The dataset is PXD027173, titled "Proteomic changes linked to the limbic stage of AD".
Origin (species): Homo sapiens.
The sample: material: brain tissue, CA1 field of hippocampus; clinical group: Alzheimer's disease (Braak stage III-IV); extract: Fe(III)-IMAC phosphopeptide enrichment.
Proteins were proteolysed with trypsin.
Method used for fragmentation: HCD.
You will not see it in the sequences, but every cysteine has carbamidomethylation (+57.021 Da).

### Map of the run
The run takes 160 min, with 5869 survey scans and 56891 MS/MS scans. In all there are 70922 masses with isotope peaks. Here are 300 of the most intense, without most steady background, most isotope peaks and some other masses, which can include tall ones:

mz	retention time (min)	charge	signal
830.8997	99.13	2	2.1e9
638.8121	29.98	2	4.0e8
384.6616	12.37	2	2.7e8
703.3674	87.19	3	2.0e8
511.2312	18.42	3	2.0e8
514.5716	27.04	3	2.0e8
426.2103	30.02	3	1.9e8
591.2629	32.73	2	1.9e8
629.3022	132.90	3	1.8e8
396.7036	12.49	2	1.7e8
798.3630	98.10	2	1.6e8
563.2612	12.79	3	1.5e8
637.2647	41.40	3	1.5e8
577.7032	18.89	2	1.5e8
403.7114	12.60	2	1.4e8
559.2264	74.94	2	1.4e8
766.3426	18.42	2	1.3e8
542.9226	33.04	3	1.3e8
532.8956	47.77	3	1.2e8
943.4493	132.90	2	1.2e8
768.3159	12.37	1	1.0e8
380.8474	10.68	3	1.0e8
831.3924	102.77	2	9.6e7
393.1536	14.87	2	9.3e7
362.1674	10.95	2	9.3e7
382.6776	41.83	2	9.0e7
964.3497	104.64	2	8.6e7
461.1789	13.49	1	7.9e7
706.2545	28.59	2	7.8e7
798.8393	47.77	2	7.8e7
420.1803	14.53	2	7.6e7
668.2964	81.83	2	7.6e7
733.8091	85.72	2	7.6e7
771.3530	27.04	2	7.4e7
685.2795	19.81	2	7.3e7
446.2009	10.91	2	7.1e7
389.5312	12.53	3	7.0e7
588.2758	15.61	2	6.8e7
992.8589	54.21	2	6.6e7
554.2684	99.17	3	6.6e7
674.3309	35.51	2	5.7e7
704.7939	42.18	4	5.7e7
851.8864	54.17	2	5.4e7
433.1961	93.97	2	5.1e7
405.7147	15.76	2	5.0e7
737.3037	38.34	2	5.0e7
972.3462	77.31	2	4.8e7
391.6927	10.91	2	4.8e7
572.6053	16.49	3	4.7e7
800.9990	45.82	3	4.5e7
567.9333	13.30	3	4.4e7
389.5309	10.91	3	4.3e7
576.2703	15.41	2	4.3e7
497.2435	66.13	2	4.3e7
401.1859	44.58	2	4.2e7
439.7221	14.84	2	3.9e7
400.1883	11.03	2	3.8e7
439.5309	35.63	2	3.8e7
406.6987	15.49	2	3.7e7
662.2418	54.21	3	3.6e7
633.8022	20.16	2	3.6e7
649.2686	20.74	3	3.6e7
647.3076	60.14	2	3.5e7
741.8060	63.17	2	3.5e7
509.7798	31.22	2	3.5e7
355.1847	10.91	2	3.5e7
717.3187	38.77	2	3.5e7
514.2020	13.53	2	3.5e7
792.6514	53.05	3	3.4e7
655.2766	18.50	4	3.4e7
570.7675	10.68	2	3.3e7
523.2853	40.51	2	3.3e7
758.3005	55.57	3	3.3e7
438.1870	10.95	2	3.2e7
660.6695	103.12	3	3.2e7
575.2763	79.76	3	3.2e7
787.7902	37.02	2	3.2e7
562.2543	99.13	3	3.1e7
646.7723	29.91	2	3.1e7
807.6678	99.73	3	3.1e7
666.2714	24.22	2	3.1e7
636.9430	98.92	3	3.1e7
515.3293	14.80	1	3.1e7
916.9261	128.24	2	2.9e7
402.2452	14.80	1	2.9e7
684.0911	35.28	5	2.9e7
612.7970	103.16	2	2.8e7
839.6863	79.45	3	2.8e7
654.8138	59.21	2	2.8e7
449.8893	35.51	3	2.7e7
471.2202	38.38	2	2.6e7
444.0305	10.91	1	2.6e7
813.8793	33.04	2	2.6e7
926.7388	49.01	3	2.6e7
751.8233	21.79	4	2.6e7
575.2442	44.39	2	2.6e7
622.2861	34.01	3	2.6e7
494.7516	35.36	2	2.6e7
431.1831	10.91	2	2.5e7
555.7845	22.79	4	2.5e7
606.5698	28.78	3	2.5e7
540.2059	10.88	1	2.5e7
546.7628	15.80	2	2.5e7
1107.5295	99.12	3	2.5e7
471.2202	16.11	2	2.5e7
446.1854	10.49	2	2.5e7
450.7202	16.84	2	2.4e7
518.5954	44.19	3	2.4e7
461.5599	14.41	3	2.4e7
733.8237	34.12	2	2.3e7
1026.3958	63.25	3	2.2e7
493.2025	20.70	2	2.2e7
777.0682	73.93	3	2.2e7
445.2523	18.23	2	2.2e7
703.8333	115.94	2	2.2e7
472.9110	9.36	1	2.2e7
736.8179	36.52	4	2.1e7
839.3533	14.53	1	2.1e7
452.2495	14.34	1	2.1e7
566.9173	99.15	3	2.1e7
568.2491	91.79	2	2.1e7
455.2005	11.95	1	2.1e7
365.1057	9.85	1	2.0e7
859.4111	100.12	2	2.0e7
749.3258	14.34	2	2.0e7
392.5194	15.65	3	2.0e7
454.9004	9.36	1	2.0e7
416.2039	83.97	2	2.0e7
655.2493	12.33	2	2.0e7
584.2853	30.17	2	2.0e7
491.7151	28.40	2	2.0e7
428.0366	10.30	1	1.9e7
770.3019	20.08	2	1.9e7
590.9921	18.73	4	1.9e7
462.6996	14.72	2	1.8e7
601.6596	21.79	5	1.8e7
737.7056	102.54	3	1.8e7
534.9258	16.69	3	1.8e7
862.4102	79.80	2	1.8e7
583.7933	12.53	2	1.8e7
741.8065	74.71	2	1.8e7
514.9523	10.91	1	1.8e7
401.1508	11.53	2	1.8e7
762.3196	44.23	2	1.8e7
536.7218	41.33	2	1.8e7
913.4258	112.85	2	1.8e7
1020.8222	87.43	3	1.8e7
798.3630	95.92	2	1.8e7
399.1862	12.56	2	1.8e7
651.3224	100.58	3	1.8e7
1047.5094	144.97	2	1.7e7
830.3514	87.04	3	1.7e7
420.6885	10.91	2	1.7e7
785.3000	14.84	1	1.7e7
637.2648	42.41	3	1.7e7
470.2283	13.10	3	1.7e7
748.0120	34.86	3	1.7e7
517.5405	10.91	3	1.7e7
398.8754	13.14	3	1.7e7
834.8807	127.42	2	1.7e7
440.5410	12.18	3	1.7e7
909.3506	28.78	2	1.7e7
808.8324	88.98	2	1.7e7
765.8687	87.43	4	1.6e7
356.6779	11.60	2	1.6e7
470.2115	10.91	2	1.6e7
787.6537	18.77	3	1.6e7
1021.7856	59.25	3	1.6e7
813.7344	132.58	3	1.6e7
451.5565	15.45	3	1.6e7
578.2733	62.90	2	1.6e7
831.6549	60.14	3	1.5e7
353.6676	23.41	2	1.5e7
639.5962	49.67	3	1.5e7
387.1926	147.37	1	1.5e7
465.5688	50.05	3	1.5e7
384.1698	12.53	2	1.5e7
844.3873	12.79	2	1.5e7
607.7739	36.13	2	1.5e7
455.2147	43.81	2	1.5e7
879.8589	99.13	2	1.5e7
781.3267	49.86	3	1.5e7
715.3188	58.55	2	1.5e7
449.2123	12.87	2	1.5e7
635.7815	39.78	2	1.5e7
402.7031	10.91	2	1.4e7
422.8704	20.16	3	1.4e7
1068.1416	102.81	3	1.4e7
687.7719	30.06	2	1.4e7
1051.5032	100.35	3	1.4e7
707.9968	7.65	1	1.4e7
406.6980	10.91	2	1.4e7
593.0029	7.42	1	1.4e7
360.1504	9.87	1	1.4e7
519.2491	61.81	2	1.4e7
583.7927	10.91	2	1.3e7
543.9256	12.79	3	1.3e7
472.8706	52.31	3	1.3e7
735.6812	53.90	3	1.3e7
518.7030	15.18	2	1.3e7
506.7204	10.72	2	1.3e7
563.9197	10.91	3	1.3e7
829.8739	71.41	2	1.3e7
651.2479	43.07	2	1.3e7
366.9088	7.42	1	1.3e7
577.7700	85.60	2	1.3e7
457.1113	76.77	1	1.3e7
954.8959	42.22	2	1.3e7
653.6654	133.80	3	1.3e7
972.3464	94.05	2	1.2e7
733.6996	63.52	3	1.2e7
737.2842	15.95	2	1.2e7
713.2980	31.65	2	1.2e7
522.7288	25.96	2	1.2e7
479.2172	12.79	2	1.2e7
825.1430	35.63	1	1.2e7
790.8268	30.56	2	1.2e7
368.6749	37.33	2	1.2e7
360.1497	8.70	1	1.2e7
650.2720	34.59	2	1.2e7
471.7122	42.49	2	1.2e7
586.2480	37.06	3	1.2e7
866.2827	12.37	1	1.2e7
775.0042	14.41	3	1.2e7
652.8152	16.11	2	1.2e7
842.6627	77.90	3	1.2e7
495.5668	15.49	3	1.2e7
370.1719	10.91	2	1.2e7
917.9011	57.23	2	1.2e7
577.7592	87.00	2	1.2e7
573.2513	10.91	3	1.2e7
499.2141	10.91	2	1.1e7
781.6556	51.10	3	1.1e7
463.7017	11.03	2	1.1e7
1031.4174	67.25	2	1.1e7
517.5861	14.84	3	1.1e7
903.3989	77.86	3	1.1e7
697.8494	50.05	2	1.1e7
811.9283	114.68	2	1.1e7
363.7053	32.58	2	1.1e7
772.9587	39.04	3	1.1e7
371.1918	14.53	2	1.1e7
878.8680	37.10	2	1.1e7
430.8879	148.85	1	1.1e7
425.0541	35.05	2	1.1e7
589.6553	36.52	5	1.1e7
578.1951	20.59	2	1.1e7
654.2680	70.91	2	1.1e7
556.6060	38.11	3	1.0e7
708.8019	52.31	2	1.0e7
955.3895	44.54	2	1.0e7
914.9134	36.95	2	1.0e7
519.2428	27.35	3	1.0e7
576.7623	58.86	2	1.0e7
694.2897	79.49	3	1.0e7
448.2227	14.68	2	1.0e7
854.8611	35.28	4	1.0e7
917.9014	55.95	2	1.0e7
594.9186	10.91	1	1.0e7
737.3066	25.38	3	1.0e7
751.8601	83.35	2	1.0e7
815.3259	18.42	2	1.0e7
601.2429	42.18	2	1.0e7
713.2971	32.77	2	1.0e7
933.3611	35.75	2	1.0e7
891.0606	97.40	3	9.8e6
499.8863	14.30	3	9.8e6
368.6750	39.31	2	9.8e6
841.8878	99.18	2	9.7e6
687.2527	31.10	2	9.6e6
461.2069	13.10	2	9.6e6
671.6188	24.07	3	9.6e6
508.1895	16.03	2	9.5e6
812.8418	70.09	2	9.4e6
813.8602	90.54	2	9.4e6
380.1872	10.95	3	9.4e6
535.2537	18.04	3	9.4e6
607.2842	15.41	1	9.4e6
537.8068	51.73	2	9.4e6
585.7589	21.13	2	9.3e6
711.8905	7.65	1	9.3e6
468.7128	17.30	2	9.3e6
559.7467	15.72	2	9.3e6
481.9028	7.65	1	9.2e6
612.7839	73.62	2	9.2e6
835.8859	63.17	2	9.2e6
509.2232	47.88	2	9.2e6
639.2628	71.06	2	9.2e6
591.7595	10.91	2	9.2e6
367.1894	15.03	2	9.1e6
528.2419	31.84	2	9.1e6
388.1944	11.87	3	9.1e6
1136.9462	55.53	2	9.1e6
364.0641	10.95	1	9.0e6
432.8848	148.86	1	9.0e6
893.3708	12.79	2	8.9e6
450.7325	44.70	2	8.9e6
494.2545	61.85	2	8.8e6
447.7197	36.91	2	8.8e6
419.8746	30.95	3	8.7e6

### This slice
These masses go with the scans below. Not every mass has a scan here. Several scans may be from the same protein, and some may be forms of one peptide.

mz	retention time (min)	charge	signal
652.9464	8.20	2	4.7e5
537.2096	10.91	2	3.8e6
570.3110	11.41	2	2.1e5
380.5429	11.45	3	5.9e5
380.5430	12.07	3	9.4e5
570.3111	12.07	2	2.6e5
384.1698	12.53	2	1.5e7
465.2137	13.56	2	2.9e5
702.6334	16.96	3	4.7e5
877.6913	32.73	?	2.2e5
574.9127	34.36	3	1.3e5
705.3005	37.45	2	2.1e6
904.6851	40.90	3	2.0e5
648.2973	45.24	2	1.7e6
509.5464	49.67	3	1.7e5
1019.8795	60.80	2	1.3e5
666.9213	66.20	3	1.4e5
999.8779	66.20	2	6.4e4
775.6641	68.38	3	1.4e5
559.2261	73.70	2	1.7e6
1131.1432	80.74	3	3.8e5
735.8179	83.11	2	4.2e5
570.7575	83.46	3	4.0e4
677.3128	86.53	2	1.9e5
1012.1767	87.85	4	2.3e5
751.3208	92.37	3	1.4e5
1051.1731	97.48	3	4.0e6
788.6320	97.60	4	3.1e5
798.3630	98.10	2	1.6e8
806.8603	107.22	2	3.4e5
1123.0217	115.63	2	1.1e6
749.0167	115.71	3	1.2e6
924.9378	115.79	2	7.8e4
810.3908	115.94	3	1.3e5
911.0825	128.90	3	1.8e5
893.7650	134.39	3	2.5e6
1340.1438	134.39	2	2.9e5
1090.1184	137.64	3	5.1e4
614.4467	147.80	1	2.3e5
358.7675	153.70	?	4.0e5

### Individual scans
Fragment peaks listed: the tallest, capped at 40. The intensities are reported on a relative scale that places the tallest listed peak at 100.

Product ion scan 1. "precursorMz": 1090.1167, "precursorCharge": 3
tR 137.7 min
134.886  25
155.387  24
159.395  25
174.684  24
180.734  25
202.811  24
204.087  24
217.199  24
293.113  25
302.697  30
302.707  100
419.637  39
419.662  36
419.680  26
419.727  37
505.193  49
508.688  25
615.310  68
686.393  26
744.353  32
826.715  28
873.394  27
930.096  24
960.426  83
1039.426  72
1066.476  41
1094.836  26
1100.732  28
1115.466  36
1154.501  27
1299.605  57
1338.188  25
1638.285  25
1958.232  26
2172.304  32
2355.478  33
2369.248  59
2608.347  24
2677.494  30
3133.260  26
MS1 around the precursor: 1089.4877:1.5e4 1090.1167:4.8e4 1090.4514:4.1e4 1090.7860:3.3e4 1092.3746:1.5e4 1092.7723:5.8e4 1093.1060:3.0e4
What each peak is:
615.310 → y5
744.353 → y6
873.394 → y7
960.426 → y8
1299.605 → y11
1115.466 → y19^2
293.113 → b2
1039.426 → b8
1066.476 → y19-H3PO4^2
505.193 → PEYD internal
Leading candidate: YEEPEYDIPAFGFDS(+79.97)EPELSEEPVEDR
Est. probability: 90%
Other possibilities: none

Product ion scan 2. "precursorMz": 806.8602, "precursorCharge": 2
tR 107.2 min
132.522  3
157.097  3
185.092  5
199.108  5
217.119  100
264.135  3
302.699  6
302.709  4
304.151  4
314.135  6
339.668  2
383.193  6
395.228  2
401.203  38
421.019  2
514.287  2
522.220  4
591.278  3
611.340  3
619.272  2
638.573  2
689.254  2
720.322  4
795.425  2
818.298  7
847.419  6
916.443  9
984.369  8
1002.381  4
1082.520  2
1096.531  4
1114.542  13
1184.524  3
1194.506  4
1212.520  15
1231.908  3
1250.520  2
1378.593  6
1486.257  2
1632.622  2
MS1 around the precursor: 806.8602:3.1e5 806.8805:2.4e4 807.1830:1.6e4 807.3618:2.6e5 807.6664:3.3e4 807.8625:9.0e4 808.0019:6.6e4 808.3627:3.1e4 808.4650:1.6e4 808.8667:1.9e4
What each peak is:
217.119 → y2
304.151 → y3
401.203 → y4
514.287 → y5
611.340 → y6
795.425 → y8
689.254 → b6
818.298 → b7
1002.381 → b9
1212.520 → b11
199.108 → y2-H2O
383.193 → y4-H2O
591.278 → b6-H3PO4
720.322 → b7-H3PO4
984.369 → b9-H2O
1114.542 → b11-H3PO4
1194.506 → b11-H2O
1378.593 → b13-H2O
1184.524 → a11
157.097 → PS-CO internal
185.092 → PS internal
314.135 → EPS internal
395.228 → PSPL internal
Leading candidate: T(+79.97)PSPPEEPSPLPSPT
Est. probability: 70%
Other possibilities: TPS(+79.97)PPEEPSPLPSPT (prob. 30%)
The fragments leave the site open.

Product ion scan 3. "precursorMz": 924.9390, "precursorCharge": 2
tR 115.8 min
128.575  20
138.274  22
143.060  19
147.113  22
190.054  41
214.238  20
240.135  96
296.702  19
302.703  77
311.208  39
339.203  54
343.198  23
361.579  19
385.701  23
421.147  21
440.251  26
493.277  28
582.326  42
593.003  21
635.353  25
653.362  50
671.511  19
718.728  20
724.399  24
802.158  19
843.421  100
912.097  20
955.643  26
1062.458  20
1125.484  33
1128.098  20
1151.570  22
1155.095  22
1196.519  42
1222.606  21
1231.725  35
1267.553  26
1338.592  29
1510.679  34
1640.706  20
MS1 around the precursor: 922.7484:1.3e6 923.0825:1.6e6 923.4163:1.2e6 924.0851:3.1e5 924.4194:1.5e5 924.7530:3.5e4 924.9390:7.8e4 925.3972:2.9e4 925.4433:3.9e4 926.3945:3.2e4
What each peak is:
147.113 → y1
843.421 → y9
1125.484 → y11
1196.519 → y12
1267.553 → y13
1338.592 → y14
1510.679 → y16
240.135 → b3
339.203 → b4
440.251 → b5
582.326 → b7
653.362 → b8
724.399 → b9
343.198 → y4-NH3
493.277 → b6-H2O
635.353 → b8-H2O
311.208 → a4
421.147 → T(+79.97)PAA internal
Leading candidate: PAAVTAAAATT(+79.97)PAAEDAAAK
Est. probability: 80%
Other possibilities: PAAVTAAAAT(+79.97)TPAAEDAAAK (prob. 10%)
The fragments leave the site open.

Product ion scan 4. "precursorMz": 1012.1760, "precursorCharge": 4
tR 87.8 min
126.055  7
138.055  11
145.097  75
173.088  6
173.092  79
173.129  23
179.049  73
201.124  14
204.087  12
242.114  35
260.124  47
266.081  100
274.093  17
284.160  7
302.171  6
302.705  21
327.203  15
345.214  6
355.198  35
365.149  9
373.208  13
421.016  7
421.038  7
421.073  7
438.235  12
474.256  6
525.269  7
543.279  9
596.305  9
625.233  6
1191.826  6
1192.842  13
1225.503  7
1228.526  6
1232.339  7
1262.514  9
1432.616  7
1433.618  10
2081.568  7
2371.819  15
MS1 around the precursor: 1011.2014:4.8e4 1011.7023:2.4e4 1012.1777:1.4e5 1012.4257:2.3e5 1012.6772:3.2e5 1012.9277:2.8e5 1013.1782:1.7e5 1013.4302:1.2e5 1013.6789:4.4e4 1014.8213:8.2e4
What each peak is: no ion series assigned
Leading candidate: none found

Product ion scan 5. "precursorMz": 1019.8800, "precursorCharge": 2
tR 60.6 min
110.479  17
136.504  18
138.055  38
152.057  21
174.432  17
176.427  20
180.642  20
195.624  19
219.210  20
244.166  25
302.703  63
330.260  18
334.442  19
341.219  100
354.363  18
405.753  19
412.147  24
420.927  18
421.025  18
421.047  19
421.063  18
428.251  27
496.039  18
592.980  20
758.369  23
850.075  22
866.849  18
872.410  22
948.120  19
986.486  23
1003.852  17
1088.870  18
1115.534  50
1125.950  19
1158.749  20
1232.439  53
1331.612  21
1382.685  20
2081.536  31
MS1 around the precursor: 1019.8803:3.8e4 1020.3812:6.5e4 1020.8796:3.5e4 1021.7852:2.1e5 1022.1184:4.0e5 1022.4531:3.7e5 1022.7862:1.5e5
What each peak is:
244.166 → y2
341.219 → y3
428.251 → y4
758.369 → y7
872.410 → y8
Leading candidate: S(+79.97)ASSDTS(+79.97)EELNSQDSPPK
Est. probability: 20%
Other possibilities: SASS(+79.97)DTS(+79.97)EELNSQDSPPK (prob. 10%); SAS(+79.97)SDTS(+79.97)EELNSQDSPPK (prob. 10%); S(+79.97)ASSDT(+79.97)SEELNSQDSPPK (prob. 10%)
The fragments leave the site open.

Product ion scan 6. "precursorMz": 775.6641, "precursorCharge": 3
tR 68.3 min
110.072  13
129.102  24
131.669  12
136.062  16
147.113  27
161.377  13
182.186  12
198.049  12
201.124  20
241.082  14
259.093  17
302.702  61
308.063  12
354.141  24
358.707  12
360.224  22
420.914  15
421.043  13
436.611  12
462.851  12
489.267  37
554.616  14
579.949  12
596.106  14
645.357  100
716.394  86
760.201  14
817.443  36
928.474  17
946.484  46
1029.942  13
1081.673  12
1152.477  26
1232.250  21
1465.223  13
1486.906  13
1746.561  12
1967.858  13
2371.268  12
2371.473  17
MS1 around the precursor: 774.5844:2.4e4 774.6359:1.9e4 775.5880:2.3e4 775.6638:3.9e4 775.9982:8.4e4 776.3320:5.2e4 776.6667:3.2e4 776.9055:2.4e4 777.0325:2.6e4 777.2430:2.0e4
What each peak is:
147.113 → y1
360.224 → y3
489.267 → y4
645.357 → y6
716.394 → y7
817.443 → y8
946.484 → y9
354.141 → b3
129.102 → y1-H2O
928.474 → y9-H2O
1152.477 → b11-H3PO4
201.124 → LS internal
241.082 → EE-H2O internal
259.093 → EE internal
110.072 → imm(H)
Leading candidate: SEHPESS(+79.97)LSSEEETAGVENVK
Est. probability: 30%
Other possibilities: SEHPES(+79.97)SLSSEEETAGVENVK (prob. 25%); SEHPESSLS(+79.97)SEEETAGVENVK (prob. 20%); SEHPESSLSS(+79.97)EEETAGVENVK (prob. 15%)
The fragments leave the site open.

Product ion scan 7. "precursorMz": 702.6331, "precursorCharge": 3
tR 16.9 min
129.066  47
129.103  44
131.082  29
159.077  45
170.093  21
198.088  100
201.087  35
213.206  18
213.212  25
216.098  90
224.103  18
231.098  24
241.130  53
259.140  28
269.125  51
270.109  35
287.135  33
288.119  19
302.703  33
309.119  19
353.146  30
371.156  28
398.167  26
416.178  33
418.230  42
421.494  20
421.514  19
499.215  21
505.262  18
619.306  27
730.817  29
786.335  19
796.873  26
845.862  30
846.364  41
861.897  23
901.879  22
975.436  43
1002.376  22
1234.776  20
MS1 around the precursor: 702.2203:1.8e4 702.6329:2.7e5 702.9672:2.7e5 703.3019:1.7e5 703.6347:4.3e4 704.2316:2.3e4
What each peak is:
418.230 → y4
505.262 → y5
619.306 → y6
1002.376 → y9
730.817 → y14^2
845.862 → y16^2
129.066 → b2
216.098 → b3
287.135 → b4
416.178 → b5
129.103 → y1-H2O
975.436 → y10-H3PO4
796.873 → y16-H3PO4^2
198.088 → b3-H2O
269.125 → b4-H2O
398.167 → b5-H2O
499.215 → b6-H2O
259.140 → a4
131.082 → SA-CO internal
159.077 → SA internal
201.087 → AE internal
231.098 → ET internal
270.109 → SAE-H2O internal
288.119 → SAE internal
846.364 → y16^2 isotope
Leading candidate: AGSAETESATKAS(+79.97)TDNSPSSK
Est. probability: 60%
Other possibilities: AGSAETESATKAST(+79.97)DNSPSSK (prob. 35%)
The fragments leave the site open.

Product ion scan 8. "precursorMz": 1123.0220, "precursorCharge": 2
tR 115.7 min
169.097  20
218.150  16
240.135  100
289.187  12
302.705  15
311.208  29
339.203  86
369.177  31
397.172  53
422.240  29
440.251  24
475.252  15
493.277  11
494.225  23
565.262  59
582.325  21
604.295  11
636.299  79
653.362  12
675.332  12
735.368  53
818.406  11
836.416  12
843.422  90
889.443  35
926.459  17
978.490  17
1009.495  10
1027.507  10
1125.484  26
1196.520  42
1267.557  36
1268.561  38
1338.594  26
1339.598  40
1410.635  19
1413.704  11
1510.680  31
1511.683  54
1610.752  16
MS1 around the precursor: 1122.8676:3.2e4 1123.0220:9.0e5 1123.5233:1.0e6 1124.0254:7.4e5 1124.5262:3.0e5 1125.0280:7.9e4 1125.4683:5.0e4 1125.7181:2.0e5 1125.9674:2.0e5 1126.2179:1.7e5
What each peak is:
218.150 → y2
289.187 → y3
475.252 → y5
604.295 → y6
675.332 → y7
843.422 → y9
1125.484 → y11
1196.520 → y12
1267.557 → y13
1338.594 → y14
1510.680 → y16
397.172 → b4
494.225 → b5
565.262 → b6
636.299 → b7
735.368 → b8
836.416 → b9
978.490 → b11
926.459 → y10-H3PO4
1027.507 → y11-H3PO4
818.406 → b9-H2O
889.443 → b10-H2O
369.177 → a4
169.097 → PA internal
240.135 → PAA internal
339.203 → VPAA internal
440.251 → PAAVT internal
1268.561 → y13 isotope
1339.598 → y14 isotope
1511.683 → y16 isotope
Leading candidate: (-17.03)-QADVPAAVTAAAATT(+79.97)PAAEDAAAK
Est. probability: 95%
Other possibilities: none

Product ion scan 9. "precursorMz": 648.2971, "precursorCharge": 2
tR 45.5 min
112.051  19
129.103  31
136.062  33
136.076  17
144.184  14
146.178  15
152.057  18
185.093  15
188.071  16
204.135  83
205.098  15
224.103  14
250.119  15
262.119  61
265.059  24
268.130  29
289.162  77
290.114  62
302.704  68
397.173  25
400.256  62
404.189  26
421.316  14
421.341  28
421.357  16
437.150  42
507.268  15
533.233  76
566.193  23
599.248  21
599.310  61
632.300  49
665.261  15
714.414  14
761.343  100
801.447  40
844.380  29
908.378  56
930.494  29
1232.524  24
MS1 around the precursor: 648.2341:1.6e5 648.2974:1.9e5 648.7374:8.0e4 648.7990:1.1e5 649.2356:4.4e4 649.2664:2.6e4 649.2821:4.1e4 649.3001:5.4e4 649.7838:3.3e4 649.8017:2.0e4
What each peak is:
204.135 → y2
400.256 → y4
714.414 → y7
801.447 → y8
930.494 → y9
185.093 → b2
129.103 → y1-H2O
507.268 → y10-H3PO4^2
268.130 → b3-H3PO4
397.173 → b4-H3PO4
599.310 → prec-H3PO4^2
Leading candidate: SPT(+79.97)ESVNTPVGK
Est. probability: 60%
Other possibilities: S(+79.97)PTESVNTPVGK (prob. 40%)
The fragments leave the site open.

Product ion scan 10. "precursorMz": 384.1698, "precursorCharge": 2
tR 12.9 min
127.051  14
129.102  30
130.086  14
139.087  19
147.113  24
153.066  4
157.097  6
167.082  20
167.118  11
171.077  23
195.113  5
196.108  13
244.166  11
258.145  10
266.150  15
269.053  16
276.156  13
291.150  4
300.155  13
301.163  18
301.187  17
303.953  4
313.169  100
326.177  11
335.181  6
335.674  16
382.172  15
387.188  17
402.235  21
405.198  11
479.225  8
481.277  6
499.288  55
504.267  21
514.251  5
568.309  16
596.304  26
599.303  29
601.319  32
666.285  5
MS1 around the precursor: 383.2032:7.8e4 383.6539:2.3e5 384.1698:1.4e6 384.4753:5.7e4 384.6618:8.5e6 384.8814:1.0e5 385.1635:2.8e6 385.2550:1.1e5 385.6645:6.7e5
What each peak is:
147.113 → y1
244.166 → y2
301.187 → y3
402.235 → y4
499.288 → y5
666.285 → y6
269.053 → b2
129.102 → y1-H2O
130.086 → y1-NH3
481.277 → y5-H2O
568.309 → y6-H3PO4
171.077 → b2-H3PO4
335.181 → prec-H3PO4^2
Leading candidate: TS(+79.97)PTGPK
Est. probability: 95%
Other possibilities: none

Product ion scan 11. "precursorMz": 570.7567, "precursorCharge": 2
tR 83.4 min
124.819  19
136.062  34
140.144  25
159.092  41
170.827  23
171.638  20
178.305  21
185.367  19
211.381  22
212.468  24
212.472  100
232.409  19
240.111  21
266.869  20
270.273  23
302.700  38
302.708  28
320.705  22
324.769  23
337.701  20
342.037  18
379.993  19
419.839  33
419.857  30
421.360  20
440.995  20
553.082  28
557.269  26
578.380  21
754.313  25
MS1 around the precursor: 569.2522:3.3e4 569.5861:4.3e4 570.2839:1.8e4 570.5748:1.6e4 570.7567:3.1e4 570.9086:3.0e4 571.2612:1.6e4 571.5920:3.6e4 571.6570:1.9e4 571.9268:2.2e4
What each peak is: no ion series assigned
Leading candidate: unassigned

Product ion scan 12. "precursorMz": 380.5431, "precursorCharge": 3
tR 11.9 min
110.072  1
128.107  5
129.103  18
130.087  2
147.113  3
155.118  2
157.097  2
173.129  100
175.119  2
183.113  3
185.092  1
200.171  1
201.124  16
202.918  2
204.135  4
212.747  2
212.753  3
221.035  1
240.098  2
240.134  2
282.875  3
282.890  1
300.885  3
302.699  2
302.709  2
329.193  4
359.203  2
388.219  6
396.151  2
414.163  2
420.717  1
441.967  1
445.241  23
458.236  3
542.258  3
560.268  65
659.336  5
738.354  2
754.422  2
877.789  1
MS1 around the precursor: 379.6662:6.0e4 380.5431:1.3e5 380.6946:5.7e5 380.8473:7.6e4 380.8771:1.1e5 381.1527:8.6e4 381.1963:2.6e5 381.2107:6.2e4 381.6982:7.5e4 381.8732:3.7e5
What each peak is:
175.119 → y1
329.193 → y3
458.236 → y4
754.422 → y7
240.098 → b2-H2O
185.092 → b3-NH3^2
Leading candidate: (+42.01)-SQKPAKEGPR
Est. probability: 90%
Other possibilities: none

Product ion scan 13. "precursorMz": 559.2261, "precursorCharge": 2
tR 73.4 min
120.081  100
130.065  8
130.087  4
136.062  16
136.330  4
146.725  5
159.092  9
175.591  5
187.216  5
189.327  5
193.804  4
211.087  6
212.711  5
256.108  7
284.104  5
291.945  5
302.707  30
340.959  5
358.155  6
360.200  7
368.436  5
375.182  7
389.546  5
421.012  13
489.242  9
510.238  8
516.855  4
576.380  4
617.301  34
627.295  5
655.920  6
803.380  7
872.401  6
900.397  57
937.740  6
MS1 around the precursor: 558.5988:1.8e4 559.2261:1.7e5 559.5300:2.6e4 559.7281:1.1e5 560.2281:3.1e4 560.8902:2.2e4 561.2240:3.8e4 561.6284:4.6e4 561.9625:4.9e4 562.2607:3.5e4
What each peak is: no ion series assigned
Leading candidate: not identified

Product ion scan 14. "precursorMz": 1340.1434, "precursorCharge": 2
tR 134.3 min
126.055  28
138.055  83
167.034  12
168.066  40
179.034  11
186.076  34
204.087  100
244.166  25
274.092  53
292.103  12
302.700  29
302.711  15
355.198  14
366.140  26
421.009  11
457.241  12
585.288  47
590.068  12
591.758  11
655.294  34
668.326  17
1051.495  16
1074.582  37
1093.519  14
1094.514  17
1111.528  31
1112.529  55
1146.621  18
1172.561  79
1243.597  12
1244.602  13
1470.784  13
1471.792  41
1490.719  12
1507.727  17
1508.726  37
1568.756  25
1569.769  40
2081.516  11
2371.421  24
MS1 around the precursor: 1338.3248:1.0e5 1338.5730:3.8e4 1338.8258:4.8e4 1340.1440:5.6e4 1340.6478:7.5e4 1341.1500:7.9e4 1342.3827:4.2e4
What each peak is:
244.166 → y2
585.288 → y5
1172.561 → y10
1243.597 → y11
1568.756 → y14
457.241 → b5
1111.528 → b11
1507.727 → b15
355.198 → y3-H2O
668.326 → y6-H3PO4
1074.582 → y10-H3PO4
1470.784 → y14-H3PO4
1093.519 → b11-H2O
655.294 → PGEEEL internal
1094.514 → b11-H2O isotope
1244.602 → y11 isotope
1569.769 → y14 isotope
Leading candidate: GTGLQPGEEELPDIAPPLVT(+79.97)PDEPK
Est. probability: 90%
Other possibilities: none

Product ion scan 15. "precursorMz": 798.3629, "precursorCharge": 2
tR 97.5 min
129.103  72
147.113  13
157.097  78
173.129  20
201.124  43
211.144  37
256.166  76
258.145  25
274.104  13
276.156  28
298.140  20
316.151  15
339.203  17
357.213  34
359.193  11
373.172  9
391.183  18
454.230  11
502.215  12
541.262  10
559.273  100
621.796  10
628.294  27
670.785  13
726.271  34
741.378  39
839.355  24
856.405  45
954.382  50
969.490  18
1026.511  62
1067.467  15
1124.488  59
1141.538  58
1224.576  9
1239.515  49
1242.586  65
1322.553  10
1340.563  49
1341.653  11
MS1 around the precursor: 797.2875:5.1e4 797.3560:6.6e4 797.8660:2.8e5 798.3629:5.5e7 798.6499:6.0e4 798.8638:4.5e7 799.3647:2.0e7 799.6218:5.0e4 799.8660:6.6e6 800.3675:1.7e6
What each peak is: no ion series assigned
Leading candidate: no confident match

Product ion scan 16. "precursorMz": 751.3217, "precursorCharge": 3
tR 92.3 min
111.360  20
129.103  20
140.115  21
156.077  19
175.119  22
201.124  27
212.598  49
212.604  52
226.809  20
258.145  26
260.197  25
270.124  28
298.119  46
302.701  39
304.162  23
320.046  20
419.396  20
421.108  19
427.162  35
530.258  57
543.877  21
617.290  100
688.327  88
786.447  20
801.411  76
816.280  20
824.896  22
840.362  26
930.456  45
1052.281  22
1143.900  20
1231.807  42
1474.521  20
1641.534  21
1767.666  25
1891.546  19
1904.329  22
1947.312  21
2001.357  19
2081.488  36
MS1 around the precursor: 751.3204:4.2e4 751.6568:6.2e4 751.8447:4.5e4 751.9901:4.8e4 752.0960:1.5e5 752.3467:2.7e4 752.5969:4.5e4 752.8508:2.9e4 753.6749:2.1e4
What each peak is:
175.119 → y1
304.162 → y2
530.258 → y4
617.290 → y5
688.327 → y6
801.411 → y7
930.456 → y8
298.119 → b2-NH3
427.162 → b3-NH3
840.362 → b9-H2O
Leading candidate: QWEAGSAGAAS(+79.97)PEELASPEER
Est. probability: 65%
Other possibilities: QWEAGS(+79.97)AGAASPEELASPEER (prob. 25%)
The fragments leave the site open.

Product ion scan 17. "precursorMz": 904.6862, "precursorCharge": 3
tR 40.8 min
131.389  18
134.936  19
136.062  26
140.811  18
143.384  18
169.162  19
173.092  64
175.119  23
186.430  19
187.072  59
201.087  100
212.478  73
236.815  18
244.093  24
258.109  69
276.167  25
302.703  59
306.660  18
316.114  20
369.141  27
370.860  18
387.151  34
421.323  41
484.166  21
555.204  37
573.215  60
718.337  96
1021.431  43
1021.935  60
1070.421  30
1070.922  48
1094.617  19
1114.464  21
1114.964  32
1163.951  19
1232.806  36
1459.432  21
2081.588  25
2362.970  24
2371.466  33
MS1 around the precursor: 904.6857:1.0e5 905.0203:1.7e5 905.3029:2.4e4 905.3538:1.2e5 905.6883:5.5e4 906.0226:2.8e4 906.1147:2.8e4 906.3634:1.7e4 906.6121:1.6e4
What each peak is:
175.119 → y1
276.167 → y2
718.337 → y6
1070.421 → y18^2
201.087 → b2
258.109 → b3
387.151 → b4
573.215 → b6
1021.431 → y18-H3PO4^2
1114.464 → y20-H3PO4^2
369.141 → b4-H2O
555.204 → b6-H2O
173.092 → a2
187.072 → EG internal
244.093 → GEG internal
316.114 → EGE internal
1021.935 → y18-H3PO4^2 isotope
1070.922 → y18^2 isotope
1114.964 → y20-H3PO4^2 isotope
Leading candidate: AEGEGEPDSEREPES(+79.97)EGEPESETR
Est. probability: 65%
Other possibilities: AEGEGEPDS(+79.97)EREPESEGEPESETR (prob. 25%)
The fragments leave the site open.

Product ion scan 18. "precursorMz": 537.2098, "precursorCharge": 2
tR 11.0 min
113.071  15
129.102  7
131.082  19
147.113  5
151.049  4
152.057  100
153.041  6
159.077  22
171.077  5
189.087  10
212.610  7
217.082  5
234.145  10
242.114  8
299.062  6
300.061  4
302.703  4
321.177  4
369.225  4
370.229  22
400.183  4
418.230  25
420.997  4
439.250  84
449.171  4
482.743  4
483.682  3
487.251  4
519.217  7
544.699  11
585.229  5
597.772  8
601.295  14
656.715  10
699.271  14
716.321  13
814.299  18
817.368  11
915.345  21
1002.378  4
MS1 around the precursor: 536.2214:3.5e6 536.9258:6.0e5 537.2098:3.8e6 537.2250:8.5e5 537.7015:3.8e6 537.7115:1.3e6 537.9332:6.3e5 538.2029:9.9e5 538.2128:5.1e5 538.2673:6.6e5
What each peak is:
147.113 → y1
234.145 → y2
321.177 → y3
418.230 → y4
585.229 → y5
699.271 → y6
814.299 → y7
915.345 → y8
1002.378 → y9
159.077 → b2
129.102 → y1-H2O
487.251 → y5-H3PO4
601.295 → y6-H3PO4
716.321 → y7-H3PO4
817.368 → y8-H3PO4
449.171 → y8-H2O^2
242.114 → b3-H2O
131.082 → a2
Leading candidate: ASTDNS(+79.97)PSSK
Est. probability: 99%
Other possibilities: none

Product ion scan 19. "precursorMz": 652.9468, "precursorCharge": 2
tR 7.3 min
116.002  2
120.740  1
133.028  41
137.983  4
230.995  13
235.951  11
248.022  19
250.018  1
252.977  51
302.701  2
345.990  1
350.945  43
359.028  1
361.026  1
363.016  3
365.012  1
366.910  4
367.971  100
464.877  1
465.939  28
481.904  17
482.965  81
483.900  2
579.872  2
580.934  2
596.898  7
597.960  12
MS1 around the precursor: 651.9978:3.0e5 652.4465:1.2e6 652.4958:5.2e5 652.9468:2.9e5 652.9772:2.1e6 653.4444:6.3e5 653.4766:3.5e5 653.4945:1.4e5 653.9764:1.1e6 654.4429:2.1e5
What each peak is: no ion series assigned
Leading candidate: no reliable match

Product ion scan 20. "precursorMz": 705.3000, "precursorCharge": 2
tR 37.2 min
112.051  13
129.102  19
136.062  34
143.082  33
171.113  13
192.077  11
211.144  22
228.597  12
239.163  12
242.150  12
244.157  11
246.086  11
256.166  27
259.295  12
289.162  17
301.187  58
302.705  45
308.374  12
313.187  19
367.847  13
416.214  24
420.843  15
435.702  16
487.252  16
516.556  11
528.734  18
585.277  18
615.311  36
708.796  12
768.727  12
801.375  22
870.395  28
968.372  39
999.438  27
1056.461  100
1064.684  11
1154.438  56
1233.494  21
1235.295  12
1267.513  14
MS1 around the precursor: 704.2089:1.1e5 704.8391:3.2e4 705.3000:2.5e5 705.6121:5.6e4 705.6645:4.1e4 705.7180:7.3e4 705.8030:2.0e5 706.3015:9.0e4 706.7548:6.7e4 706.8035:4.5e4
What each peak is:
301.187 → y3
416.214 → y4
487.252 → y5
615.311 → y6
801.375 → y8
968.372 → y9
1154.438 → y11
1267.513 → y12
143.082 → b2
256.166 → b3
313.187 → b4
129.102 → y1-H2O
870.395 → y9-H3PO4
435.702 → y9-H3PO4^2
999.438 → y10-H3PO4
1056.461 → y11-H3PO4
528.734 → y11-H3PO4^2
585.277 → y12-H3PO4^2
171.113 → LG internal
242.150 → ALG internal
Leading candidate: AALGES(+79.97)GEQADGPK
Est. probability: 99%
Other possibilities: none

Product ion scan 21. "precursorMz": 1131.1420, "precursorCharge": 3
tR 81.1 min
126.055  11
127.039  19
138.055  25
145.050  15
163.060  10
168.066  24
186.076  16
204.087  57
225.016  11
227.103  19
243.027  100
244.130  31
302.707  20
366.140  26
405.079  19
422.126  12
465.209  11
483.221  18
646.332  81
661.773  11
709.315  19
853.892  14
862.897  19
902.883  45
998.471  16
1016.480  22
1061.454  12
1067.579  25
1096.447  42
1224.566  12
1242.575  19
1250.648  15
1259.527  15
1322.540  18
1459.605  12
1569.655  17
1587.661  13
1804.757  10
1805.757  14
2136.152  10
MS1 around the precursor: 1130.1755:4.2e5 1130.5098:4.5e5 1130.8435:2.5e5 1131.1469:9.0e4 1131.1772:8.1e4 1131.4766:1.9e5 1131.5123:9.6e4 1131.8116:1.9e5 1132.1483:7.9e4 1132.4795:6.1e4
What each peak is:
244.130 → y2
646.332 → y6
1096.447 → y10
1322.540 → y12
661.773 → y12^2
1804.757 → y18
902.883 → y18^2
1259.527 → b12
1459.605 → b14
1587.661 → b15
227.103 → y2-NH3
998.471 → y10-H3PO4
1224.566 → y12-H3PO4
853.892 → y18-H3PO4^2
1569.655 → b15-H2O
483.221 → PGSGPS internal
1805.757 → y18 isotope
Leading candidate: LEEGVASDEEAEEAQPGSGPSPEPEGS(+79.97)PPAHPQ
Est. probability: 60%
Other possibilities: none

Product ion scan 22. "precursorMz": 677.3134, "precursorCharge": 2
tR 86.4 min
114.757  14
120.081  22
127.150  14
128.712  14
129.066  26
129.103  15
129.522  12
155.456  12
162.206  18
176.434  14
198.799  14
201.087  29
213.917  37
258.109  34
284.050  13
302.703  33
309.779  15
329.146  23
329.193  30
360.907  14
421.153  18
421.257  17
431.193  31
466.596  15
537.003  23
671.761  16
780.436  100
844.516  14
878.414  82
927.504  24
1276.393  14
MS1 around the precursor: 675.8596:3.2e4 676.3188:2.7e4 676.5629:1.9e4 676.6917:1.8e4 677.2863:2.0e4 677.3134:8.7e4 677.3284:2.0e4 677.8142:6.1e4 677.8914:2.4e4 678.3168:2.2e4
What each peak is:
329.193 → y3
878.414 → y8
129.066 → b2
258.109 → b3
329.146 → b4
780.436 → y8-H3PO4
431.193 → y8-NH3^2
927.504 → y9-H3PO4
201.087 → AE internal
120.081 → imm(F)
Leading candidate: GAEAFPATLS(+79.97)PGR
Est. probability: 80%
Other possibilities: GAEAFPAT(+79.97)LSPGR (prob. 10%)
The fragments leave the site open.

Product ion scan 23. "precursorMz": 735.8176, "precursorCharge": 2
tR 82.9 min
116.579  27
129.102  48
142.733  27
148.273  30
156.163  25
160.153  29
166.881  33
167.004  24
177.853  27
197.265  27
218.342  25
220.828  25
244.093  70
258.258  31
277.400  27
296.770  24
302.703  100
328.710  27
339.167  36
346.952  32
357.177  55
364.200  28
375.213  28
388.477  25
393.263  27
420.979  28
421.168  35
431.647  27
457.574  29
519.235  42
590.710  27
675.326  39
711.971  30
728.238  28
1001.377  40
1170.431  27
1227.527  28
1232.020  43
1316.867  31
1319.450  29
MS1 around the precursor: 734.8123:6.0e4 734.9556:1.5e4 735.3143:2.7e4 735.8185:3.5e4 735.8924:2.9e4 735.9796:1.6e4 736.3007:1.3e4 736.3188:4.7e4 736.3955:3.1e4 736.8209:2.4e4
What each peak is:
519.235 → y4
1001.377 → y8
244.093 → b2
357.177 → b3
339.167 → b3-H2O
Leading candidate: ENLLLS(+79.97)DSPSCR
Est. probability: 60%
Other possibilities: ENLLLSDS(+79.97)PSCR (prob. 30%)
The fragments leave the site open.

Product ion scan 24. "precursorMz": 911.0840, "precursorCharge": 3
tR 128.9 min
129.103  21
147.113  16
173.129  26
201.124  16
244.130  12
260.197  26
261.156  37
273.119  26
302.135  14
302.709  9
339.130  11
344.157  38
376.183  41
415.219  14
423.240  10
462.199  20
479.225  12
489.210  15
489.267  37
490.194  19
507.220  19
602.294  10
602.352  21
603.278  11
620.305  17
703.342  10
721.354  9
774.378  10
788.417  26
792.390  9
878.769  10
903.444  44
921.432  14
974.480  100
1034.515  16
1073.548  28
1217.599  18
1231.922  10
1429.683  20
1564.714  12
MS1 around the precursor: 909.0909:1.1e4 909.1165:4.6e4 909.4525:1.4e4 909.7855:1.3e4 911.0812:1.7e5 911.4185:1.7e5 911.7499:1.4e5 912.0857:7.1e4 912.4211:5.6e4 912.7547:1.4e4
What each peak is:
147.113 → y1
261.156 → y2
376.183 → y3
489.267 → y4
602.352 → y5
788.417 → y7
903.444 → y8
974.480 → y9
1073.548 → y10
1217.599 → y12
1429.683 → y14
273.119 → b3
344.157 → b4
507.220 → b5
620.305 → b6
721.354 → b7
792.390 → b8
921.432 → b9
1034.515 → b10
129.103 → y1-H2O
244.130 → y2-NH3
479.225 → y9-NH3^2
489.210 → b5-H2O
490.194 → b5-NH3
602.294 → b6-H2O
603.278 → b6-NH3
703.342 → b7-H2O
774.378 → b8-H2O
173.129 → LS-CO internal
201.124 → LS internal
302.135 → TAE internal
415.219 → LTAE internal
Leading candidate: TGNAYLTAELST(+79.97)PDGSVADGEILDNK
Est. probability: 75%
Other possibilities: TGNAYLTAELS(+79.97)TPDGSVADGEILDNK (prob. 20%)
The fragments leave the site open.

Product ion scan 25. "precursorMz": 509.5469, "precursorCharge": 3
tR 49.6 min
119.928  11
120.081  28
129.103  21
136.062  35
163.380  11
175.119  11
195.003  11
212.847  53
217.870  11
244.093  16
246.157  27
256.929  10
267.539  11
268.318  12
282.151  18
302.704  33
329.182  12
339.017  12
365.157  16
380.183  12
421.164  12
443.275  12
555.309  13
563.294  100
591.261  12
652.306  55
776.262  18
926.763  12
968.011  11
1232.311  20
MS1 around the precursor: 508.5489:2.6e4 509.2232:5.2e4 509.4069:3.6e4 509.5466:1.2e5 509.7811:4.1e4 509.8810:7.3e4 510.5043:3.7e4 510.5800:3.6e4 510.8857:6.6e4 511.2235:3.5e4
What each peak is:
175.119 → y1
246.157 → y2
652.306 → y6
776.262 → b7
365.157 → b4-H3PO4
120.081 → imm(F)
Leading candidate: S(+79.97)HSAPSEVGFSDAR
Est. probability: 65%
Other possibilities: SHS(+79.97)APSEVGFSDAR (prob. 25%)
The fragments leave the site open.

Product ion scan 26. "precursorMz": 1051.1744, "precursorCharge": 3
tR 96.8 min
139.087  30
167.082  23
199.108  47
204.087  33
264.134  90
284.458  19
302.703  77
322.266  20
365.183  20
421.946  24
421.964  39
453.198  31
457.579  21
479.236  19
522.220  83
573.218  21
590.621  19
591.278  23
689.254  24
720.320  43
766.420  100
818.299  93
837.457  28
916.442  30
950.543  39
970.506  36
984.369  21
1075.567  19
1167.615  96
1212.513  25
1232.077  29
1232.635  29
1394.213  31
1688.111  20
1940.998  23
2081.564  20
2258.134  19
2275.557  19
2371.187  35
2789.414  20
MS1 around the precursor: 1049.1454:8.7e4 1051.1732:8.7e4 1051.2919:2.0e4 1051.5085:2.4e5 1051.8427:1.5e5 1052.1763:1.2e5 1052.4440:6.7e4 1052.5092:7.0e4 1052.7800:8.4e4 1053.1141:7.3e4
What each peak is:
766.420 → y8
837.457 → y9
950.543 → y10
970.506 → y20^2
1075.567 → y22^2
1167.615 → y24^2
199.108 → b2
689.254 → b6
818.299 → b7
1212.513 → b11
365.183 → b4-H3PO4
591.278 → b6-H3PO4
720.320 → b7-H3PO4
984.369 → b9-H2O
453.198 → PPEE internal
Leading candidate: TPS(+79.97)PPEEPSPLPSPTASPNHTLAPASPAPAR
Est. probability: 75%
Other possibilities: T(+79.97)PSPPEEPSPLPSPTASPNHTLAPASPAPAR (prob. 10%)
The fragments leave the site open.

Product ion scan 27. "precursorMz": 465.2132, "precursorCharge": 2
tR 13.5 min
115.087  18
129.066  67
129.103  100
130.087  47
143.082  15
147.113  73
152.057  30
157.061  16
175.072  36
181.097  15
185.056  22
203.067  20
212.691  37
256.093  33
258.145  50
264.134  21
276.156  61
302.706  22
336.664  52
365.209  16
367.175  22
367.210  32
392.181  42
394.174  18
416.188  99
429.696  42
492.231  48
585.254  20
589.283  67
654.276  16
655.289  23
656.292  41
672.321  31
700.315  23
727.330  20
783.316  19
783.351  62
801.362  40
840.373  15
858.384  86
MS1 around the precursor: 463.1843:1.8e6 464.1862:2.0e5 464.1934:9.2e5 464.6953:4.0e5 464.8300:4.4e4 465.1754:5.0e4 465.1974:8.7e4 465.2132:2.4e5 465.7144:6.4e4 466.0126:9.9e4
What each peak is:
147.113 → y1
276.156 → y2
492.231 → y4
589.283 → y5
672.321 → y6
336.664 → y6^2
801.362 → y7
858.384 → y8
429.696 → y8^2
129.066 → b2
654.276 → b7
783.316 → b8
129.103 → y1-H2O
130.087 → y1-NH3
258.145 → y2-H2O
655.289 → y6-NH3
783.351 → y7-H2O
392.181 → y7-H2O^2
840.373 → y8-H2O
181.097 → T(-18.01)P internal
Leading candidate: AGET(-18.01)PSEEK
Est. probability: 90%
Other possibilities: none

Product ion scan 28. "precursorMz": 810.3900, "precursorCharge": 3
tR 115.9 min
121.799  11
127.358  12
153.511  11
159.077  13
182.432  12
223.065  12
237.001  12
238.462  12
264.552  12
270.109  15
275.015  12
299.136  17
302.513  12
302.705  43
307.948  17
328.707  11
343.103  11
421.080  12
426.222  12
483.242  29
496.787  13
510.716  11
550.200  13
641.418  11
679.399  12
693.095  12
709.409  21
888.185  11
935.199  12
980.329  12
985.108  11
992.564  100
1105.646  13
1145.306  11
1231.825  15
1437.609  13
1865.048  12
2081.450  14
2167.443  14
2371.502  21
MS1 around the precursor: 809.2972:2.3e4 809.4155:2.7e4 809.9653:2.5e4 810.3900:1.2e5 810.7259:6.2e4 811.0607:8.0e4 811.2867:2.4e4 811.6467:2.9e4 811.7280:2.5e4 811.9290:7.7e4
What each peak is:
426.222 → y4
483.242 → y5
709.409 → y7
992.564 → y10
496.787 → y10^2
1105.646 → y11
159.077 → b2
1437.609 → b13
299.136 → b4-H3PO4
Leading candidate: SAS(+79.97)AEAANEIHYIPSVLIGGHGR
Est. probability: 75%
Other possibilities: SASAEAANEIHY(+79.97)IPSVLIGGHGR (prob. 10%); S(+79.97)ASAEAANEIHYIPSVLIGGHGR (prob. 5%)
The fragments leave the site open.

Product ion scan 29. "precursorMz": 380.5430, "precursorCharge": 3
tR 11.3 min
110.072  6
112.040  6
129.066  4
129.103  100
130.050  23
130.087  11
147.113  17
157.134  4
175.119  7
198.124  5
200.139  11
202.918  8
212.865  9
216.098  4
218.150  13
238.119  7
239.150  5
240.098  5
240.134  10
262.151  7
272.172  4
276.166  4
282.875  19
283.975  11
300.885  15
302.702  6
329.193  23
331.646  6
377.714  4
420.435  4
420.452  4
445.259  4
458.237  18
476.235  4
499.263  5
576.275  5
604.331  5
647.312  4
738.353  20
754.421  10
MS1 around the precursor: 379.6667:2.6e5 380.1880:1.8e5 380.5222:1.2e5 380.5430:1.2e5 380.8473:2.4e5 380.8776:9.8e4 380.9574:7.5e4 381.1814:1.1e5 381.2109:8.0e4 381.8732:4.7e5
The same precursor as scan 12. Shared peaks include that scan's y1, y3, y4 and y7.
What each peak is:
175.119 → y1
272.172 → y2
329.193 → y3
458.237 → y4
754.421 → y7
377.714 → y7^2
130.050 → b1
240.098 → b2-H2O
Leading candidate: (+42.01)-SQKPAKEGPR
Est. probability: 99%
Other possibilities: none

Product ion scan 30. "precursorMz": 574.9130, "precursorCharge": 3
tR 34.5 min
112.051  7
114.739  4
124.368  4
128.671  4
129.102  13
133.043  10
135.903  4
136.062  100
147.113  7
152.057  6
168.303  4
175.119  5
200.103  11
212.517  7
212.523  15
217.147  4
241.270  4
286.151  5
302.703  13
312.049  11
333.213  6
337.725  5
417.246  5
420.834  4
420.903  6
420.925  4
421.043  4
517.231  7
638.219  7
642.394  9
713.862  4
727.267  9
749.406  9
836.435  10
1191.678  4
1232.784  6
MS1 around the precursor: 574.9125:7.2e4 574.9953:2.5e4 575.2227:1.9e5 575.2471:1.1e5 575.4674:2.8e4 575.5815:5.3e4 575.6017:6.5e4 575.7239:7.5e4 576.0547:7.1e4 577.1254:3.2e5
What each peak is:
147.113 → y1
333.213 → y3
749.406 → y7
836.435 → y8
727.267 → b7
129.102 → y1-H2O
638.219 → b6-H2O
133.043 → imm(C(cam))
Leading candidate: KSS(+79.97)DASACSSSEISVK
Est. probability: 40%
Other possibilities: KS(+79.97)SDASACSSSEISVK (prob. 35%); KSSDAS(+79.97)ACSSSEISVK (prob. 10%)
The fragments leave the site open.

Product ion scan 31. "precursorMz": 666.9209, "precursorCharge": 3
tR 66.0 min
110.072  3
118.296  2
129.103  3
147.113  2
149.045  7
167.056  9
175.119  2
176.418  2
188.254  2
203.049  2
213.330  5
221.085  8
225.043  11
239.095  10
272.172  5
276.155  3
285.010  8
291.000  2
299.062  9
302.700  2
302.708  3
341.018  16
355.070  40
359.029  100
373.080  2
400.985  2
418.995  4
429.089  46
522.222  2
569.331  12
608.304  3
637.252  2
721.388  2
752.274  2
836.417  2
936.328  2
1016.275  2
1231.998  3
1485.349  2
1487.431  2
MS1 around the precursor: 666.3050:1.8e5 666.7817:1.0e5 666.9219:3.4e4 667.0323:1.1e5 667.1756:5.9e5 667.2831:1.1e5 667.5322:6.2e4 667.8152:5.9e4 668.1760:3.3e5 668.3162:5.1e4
What each peak is:
147.113 → y1
276.155 → y2
522.222 → y4
637.252 → y5
752.274 → y6
608.304 → b5
721.388 → b6
836.417 → b7
129.103 → y1-H2O
936.328 → y8-H3PO4
110.072 → imm(H)
Leading candidate: LLHEDLDES(+79.97)DDDMDEK
Est. probability: 90%
Other possibilities: none

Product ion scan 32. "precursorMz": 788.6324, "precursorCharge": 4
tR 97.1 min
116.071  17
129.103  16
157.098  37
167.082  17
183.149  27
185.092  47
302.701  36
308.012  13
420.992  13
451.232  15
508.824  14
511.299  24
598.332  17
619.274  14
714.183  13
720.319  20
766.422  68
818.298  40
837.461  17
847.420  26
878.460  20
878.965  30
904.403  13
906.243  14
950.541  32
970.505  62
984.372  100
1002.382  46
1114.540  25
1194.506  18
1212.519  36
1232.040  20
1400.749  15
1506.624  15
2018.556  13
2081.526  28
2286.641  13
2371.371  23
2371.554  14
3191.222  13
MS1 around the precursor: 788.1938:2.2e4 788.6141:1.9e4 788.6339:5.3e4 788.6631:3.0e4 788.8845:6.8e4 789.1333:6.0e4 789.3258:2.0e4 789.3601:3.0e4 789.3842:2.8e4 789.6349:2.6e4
What each peak is:
511.299 → y5
598.332 → y6
766.422 → y8
837.461 → y9
950.541 → y10
878.460 → y18^2
970.505 → y20^2
818.298 → b7
1002.382 → b9
1212.519 → b11
720.319 → b7-H3PO4
904.403 → b9-H3PO4
984.372 → b9-H2O
1114.540 → b11-H3PO4
1194.506 → b11-H2O
157.098 → PS-CO internal
167.082 → PS-H2O internal
185.092 → PS internal
878.965 → y18^2 isotope
Leading candidate: T(+79.97)PSPPEEPSPLPSPTASPNHTLAPASPAPAR
Est. probability: 45%
Other possibilities: TPS(+79.97)PPEEPSPLPSPTASPNHTLAPASPAPAR (prob. 40%)
The fragments leave the site open.

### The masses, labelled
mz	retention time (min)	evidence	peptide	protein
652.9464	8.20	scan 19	unassigned	-
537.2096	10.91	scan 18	ASTDNS(+79.97)PSSK	GAP43
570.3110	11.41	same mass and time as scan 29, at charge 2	(+42.01)-SQKPAKEGPR	MOBP
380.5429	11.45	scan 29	(+42.01)-SQKPAKEGPR	MOBP
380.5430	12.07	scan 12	(+42.01)-SQKPAKEGPR	MOBP
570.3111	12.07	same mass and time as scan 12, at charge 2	(+42.01)-SQKPAKEGPR	MOBP
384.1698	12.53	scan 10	TS(+79.97)PTGPK	MAPRE3
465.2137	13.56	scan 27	AGET(-18.01)PSEEK	GAP43
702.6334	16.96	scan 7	AGSAETESATKAS(+79.97)TDNSPSSK (site uncertain)	GAP43
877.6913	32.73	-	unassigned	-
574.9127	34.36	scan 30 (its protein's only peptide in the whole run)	KSS(+79.97)DASACSSSEISVK (site uncertain)	PRKACB (rests on one peptide)
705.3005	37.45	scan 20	AALGES(+79.97)GEQADGPK	PTPRN2
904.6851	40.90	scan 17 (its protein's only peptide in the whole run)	AEGEGEPDSEREPES(+79.97)EGEPESETR (site uncertain)	TCEAL2 (rests on one peptide)
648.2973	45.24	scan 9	SPT(+79.97)ESVNTPVGK (site uncertain)	MADD
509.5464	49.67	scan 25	S(+79.97)HSAPSEVGFSDAR (site uncertain)	LUZP1
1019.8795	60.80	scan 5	S(+79.97)ASSDTS(+79.97)EELNSQDSPPK (only a guess)	NHERF1, if the peptide is right
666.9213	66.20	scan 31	LLHEDLDES(+79.97)DDDMDEK	ASAP2
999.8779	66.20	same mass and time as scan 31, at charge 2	LLHEDLDES(+79.97)DDDMDEK	ASAP2
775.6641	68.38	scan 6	SEHPESS(+79.97)LSSEEETAGVENVK (site uncertain)	PTPRN2
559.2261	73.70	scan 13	unassigned	-
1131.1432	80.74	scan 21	LEEGVASDEEAEEAQPGSGPSPEPEGS(+79.97)PPAHPQ (uncertain)	MYH14, if the peptide is right
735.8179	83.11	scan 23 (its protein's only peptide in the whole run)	ENLLLS(+79.97)DSPSCR (site uncertain)	ROCK2 (rests on one peptide)
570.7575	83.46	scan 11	unassigned	-
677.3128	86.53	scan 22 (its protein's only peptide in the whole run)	GAEAFPATLS(+79.97)PGR (site uncertain)	AATK (rests on one peptide)
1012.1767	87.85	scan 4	unassigned	-
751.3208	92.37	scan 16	QWEAGSAGAAS(+79.97)PEELASPEER (site uncertain)	KBTBD11
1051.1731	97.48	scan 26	TPS(+79.97)PPEEPSPLPSPTASPNHTLAPASPAPAR (site uncertain)	AMPH
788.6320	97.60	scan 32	T(+79.97)PSPPEEPSPLPSPTASPNHTLAPASPAPAR (site uncertain)	AMPH
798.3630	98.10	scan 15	unassigned	-
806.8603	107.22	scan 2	T(+79.97)PSPPEEPSPLPSPT (site uncertain)	AMPH
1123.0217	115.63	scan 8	(-17.03)-QADVPAAVTAAAATT(+79.97)PAAEDAAAK	GAP43
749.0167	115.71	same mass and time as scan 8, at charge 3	(-17.03)-QADVPAAVTAAAATT(+79.97)PAAEDAAAK	GAP43
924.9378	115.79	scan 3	PAAVTAAAATT(+79.97)PAAEDAAAK (site uncertain)	GAP43
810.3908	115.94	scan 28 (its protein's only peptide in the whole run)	SAS(+79.97)AEAANEIHYIPSVLIGGHGR (site uncertain)	ASTN1 (rests on one peptide)
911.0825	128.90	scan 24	TGNAYLTAELST(+79.97)PDGSVADGEILDNK (site uncertain)	TRIM2
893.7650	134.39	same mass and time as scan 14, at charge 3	GTGLQPGEEELPDIAPPLVT(+79.97)PDEPK	USP5
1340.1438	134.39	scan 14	GTGLQPGEEELPDIAPPLVT(+79.97)PDEPK	USP5
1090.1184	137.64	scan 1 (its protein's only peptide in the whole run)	YEEPEYDIPAFGFDS(+79.97)EPELSEEPVEDR	SH3PXD2A (rests on one peptide)
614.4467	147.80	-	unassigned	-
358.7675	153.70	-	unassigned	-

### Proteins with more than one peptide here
- Scans 2, 26 and 32: 2 peptides of Amphiphysin (AMPH, P49418). These scans cover residues 260-290 of its 695 residues.
- Scans 3, 7, 8, 18 and 27: 5 peptides of Neuromodulin (GAP43, P17677). These scans cover residues 104-112, 135-155 and 167-190 of its 238 residues.
- Scans 6 and 20: 2 peptides of Receptor-type tyrosine-protein phosphatase N2 (PTPRN2, Q92932). These scans cover residues 355-368 and 428-448 of its 1015 residues.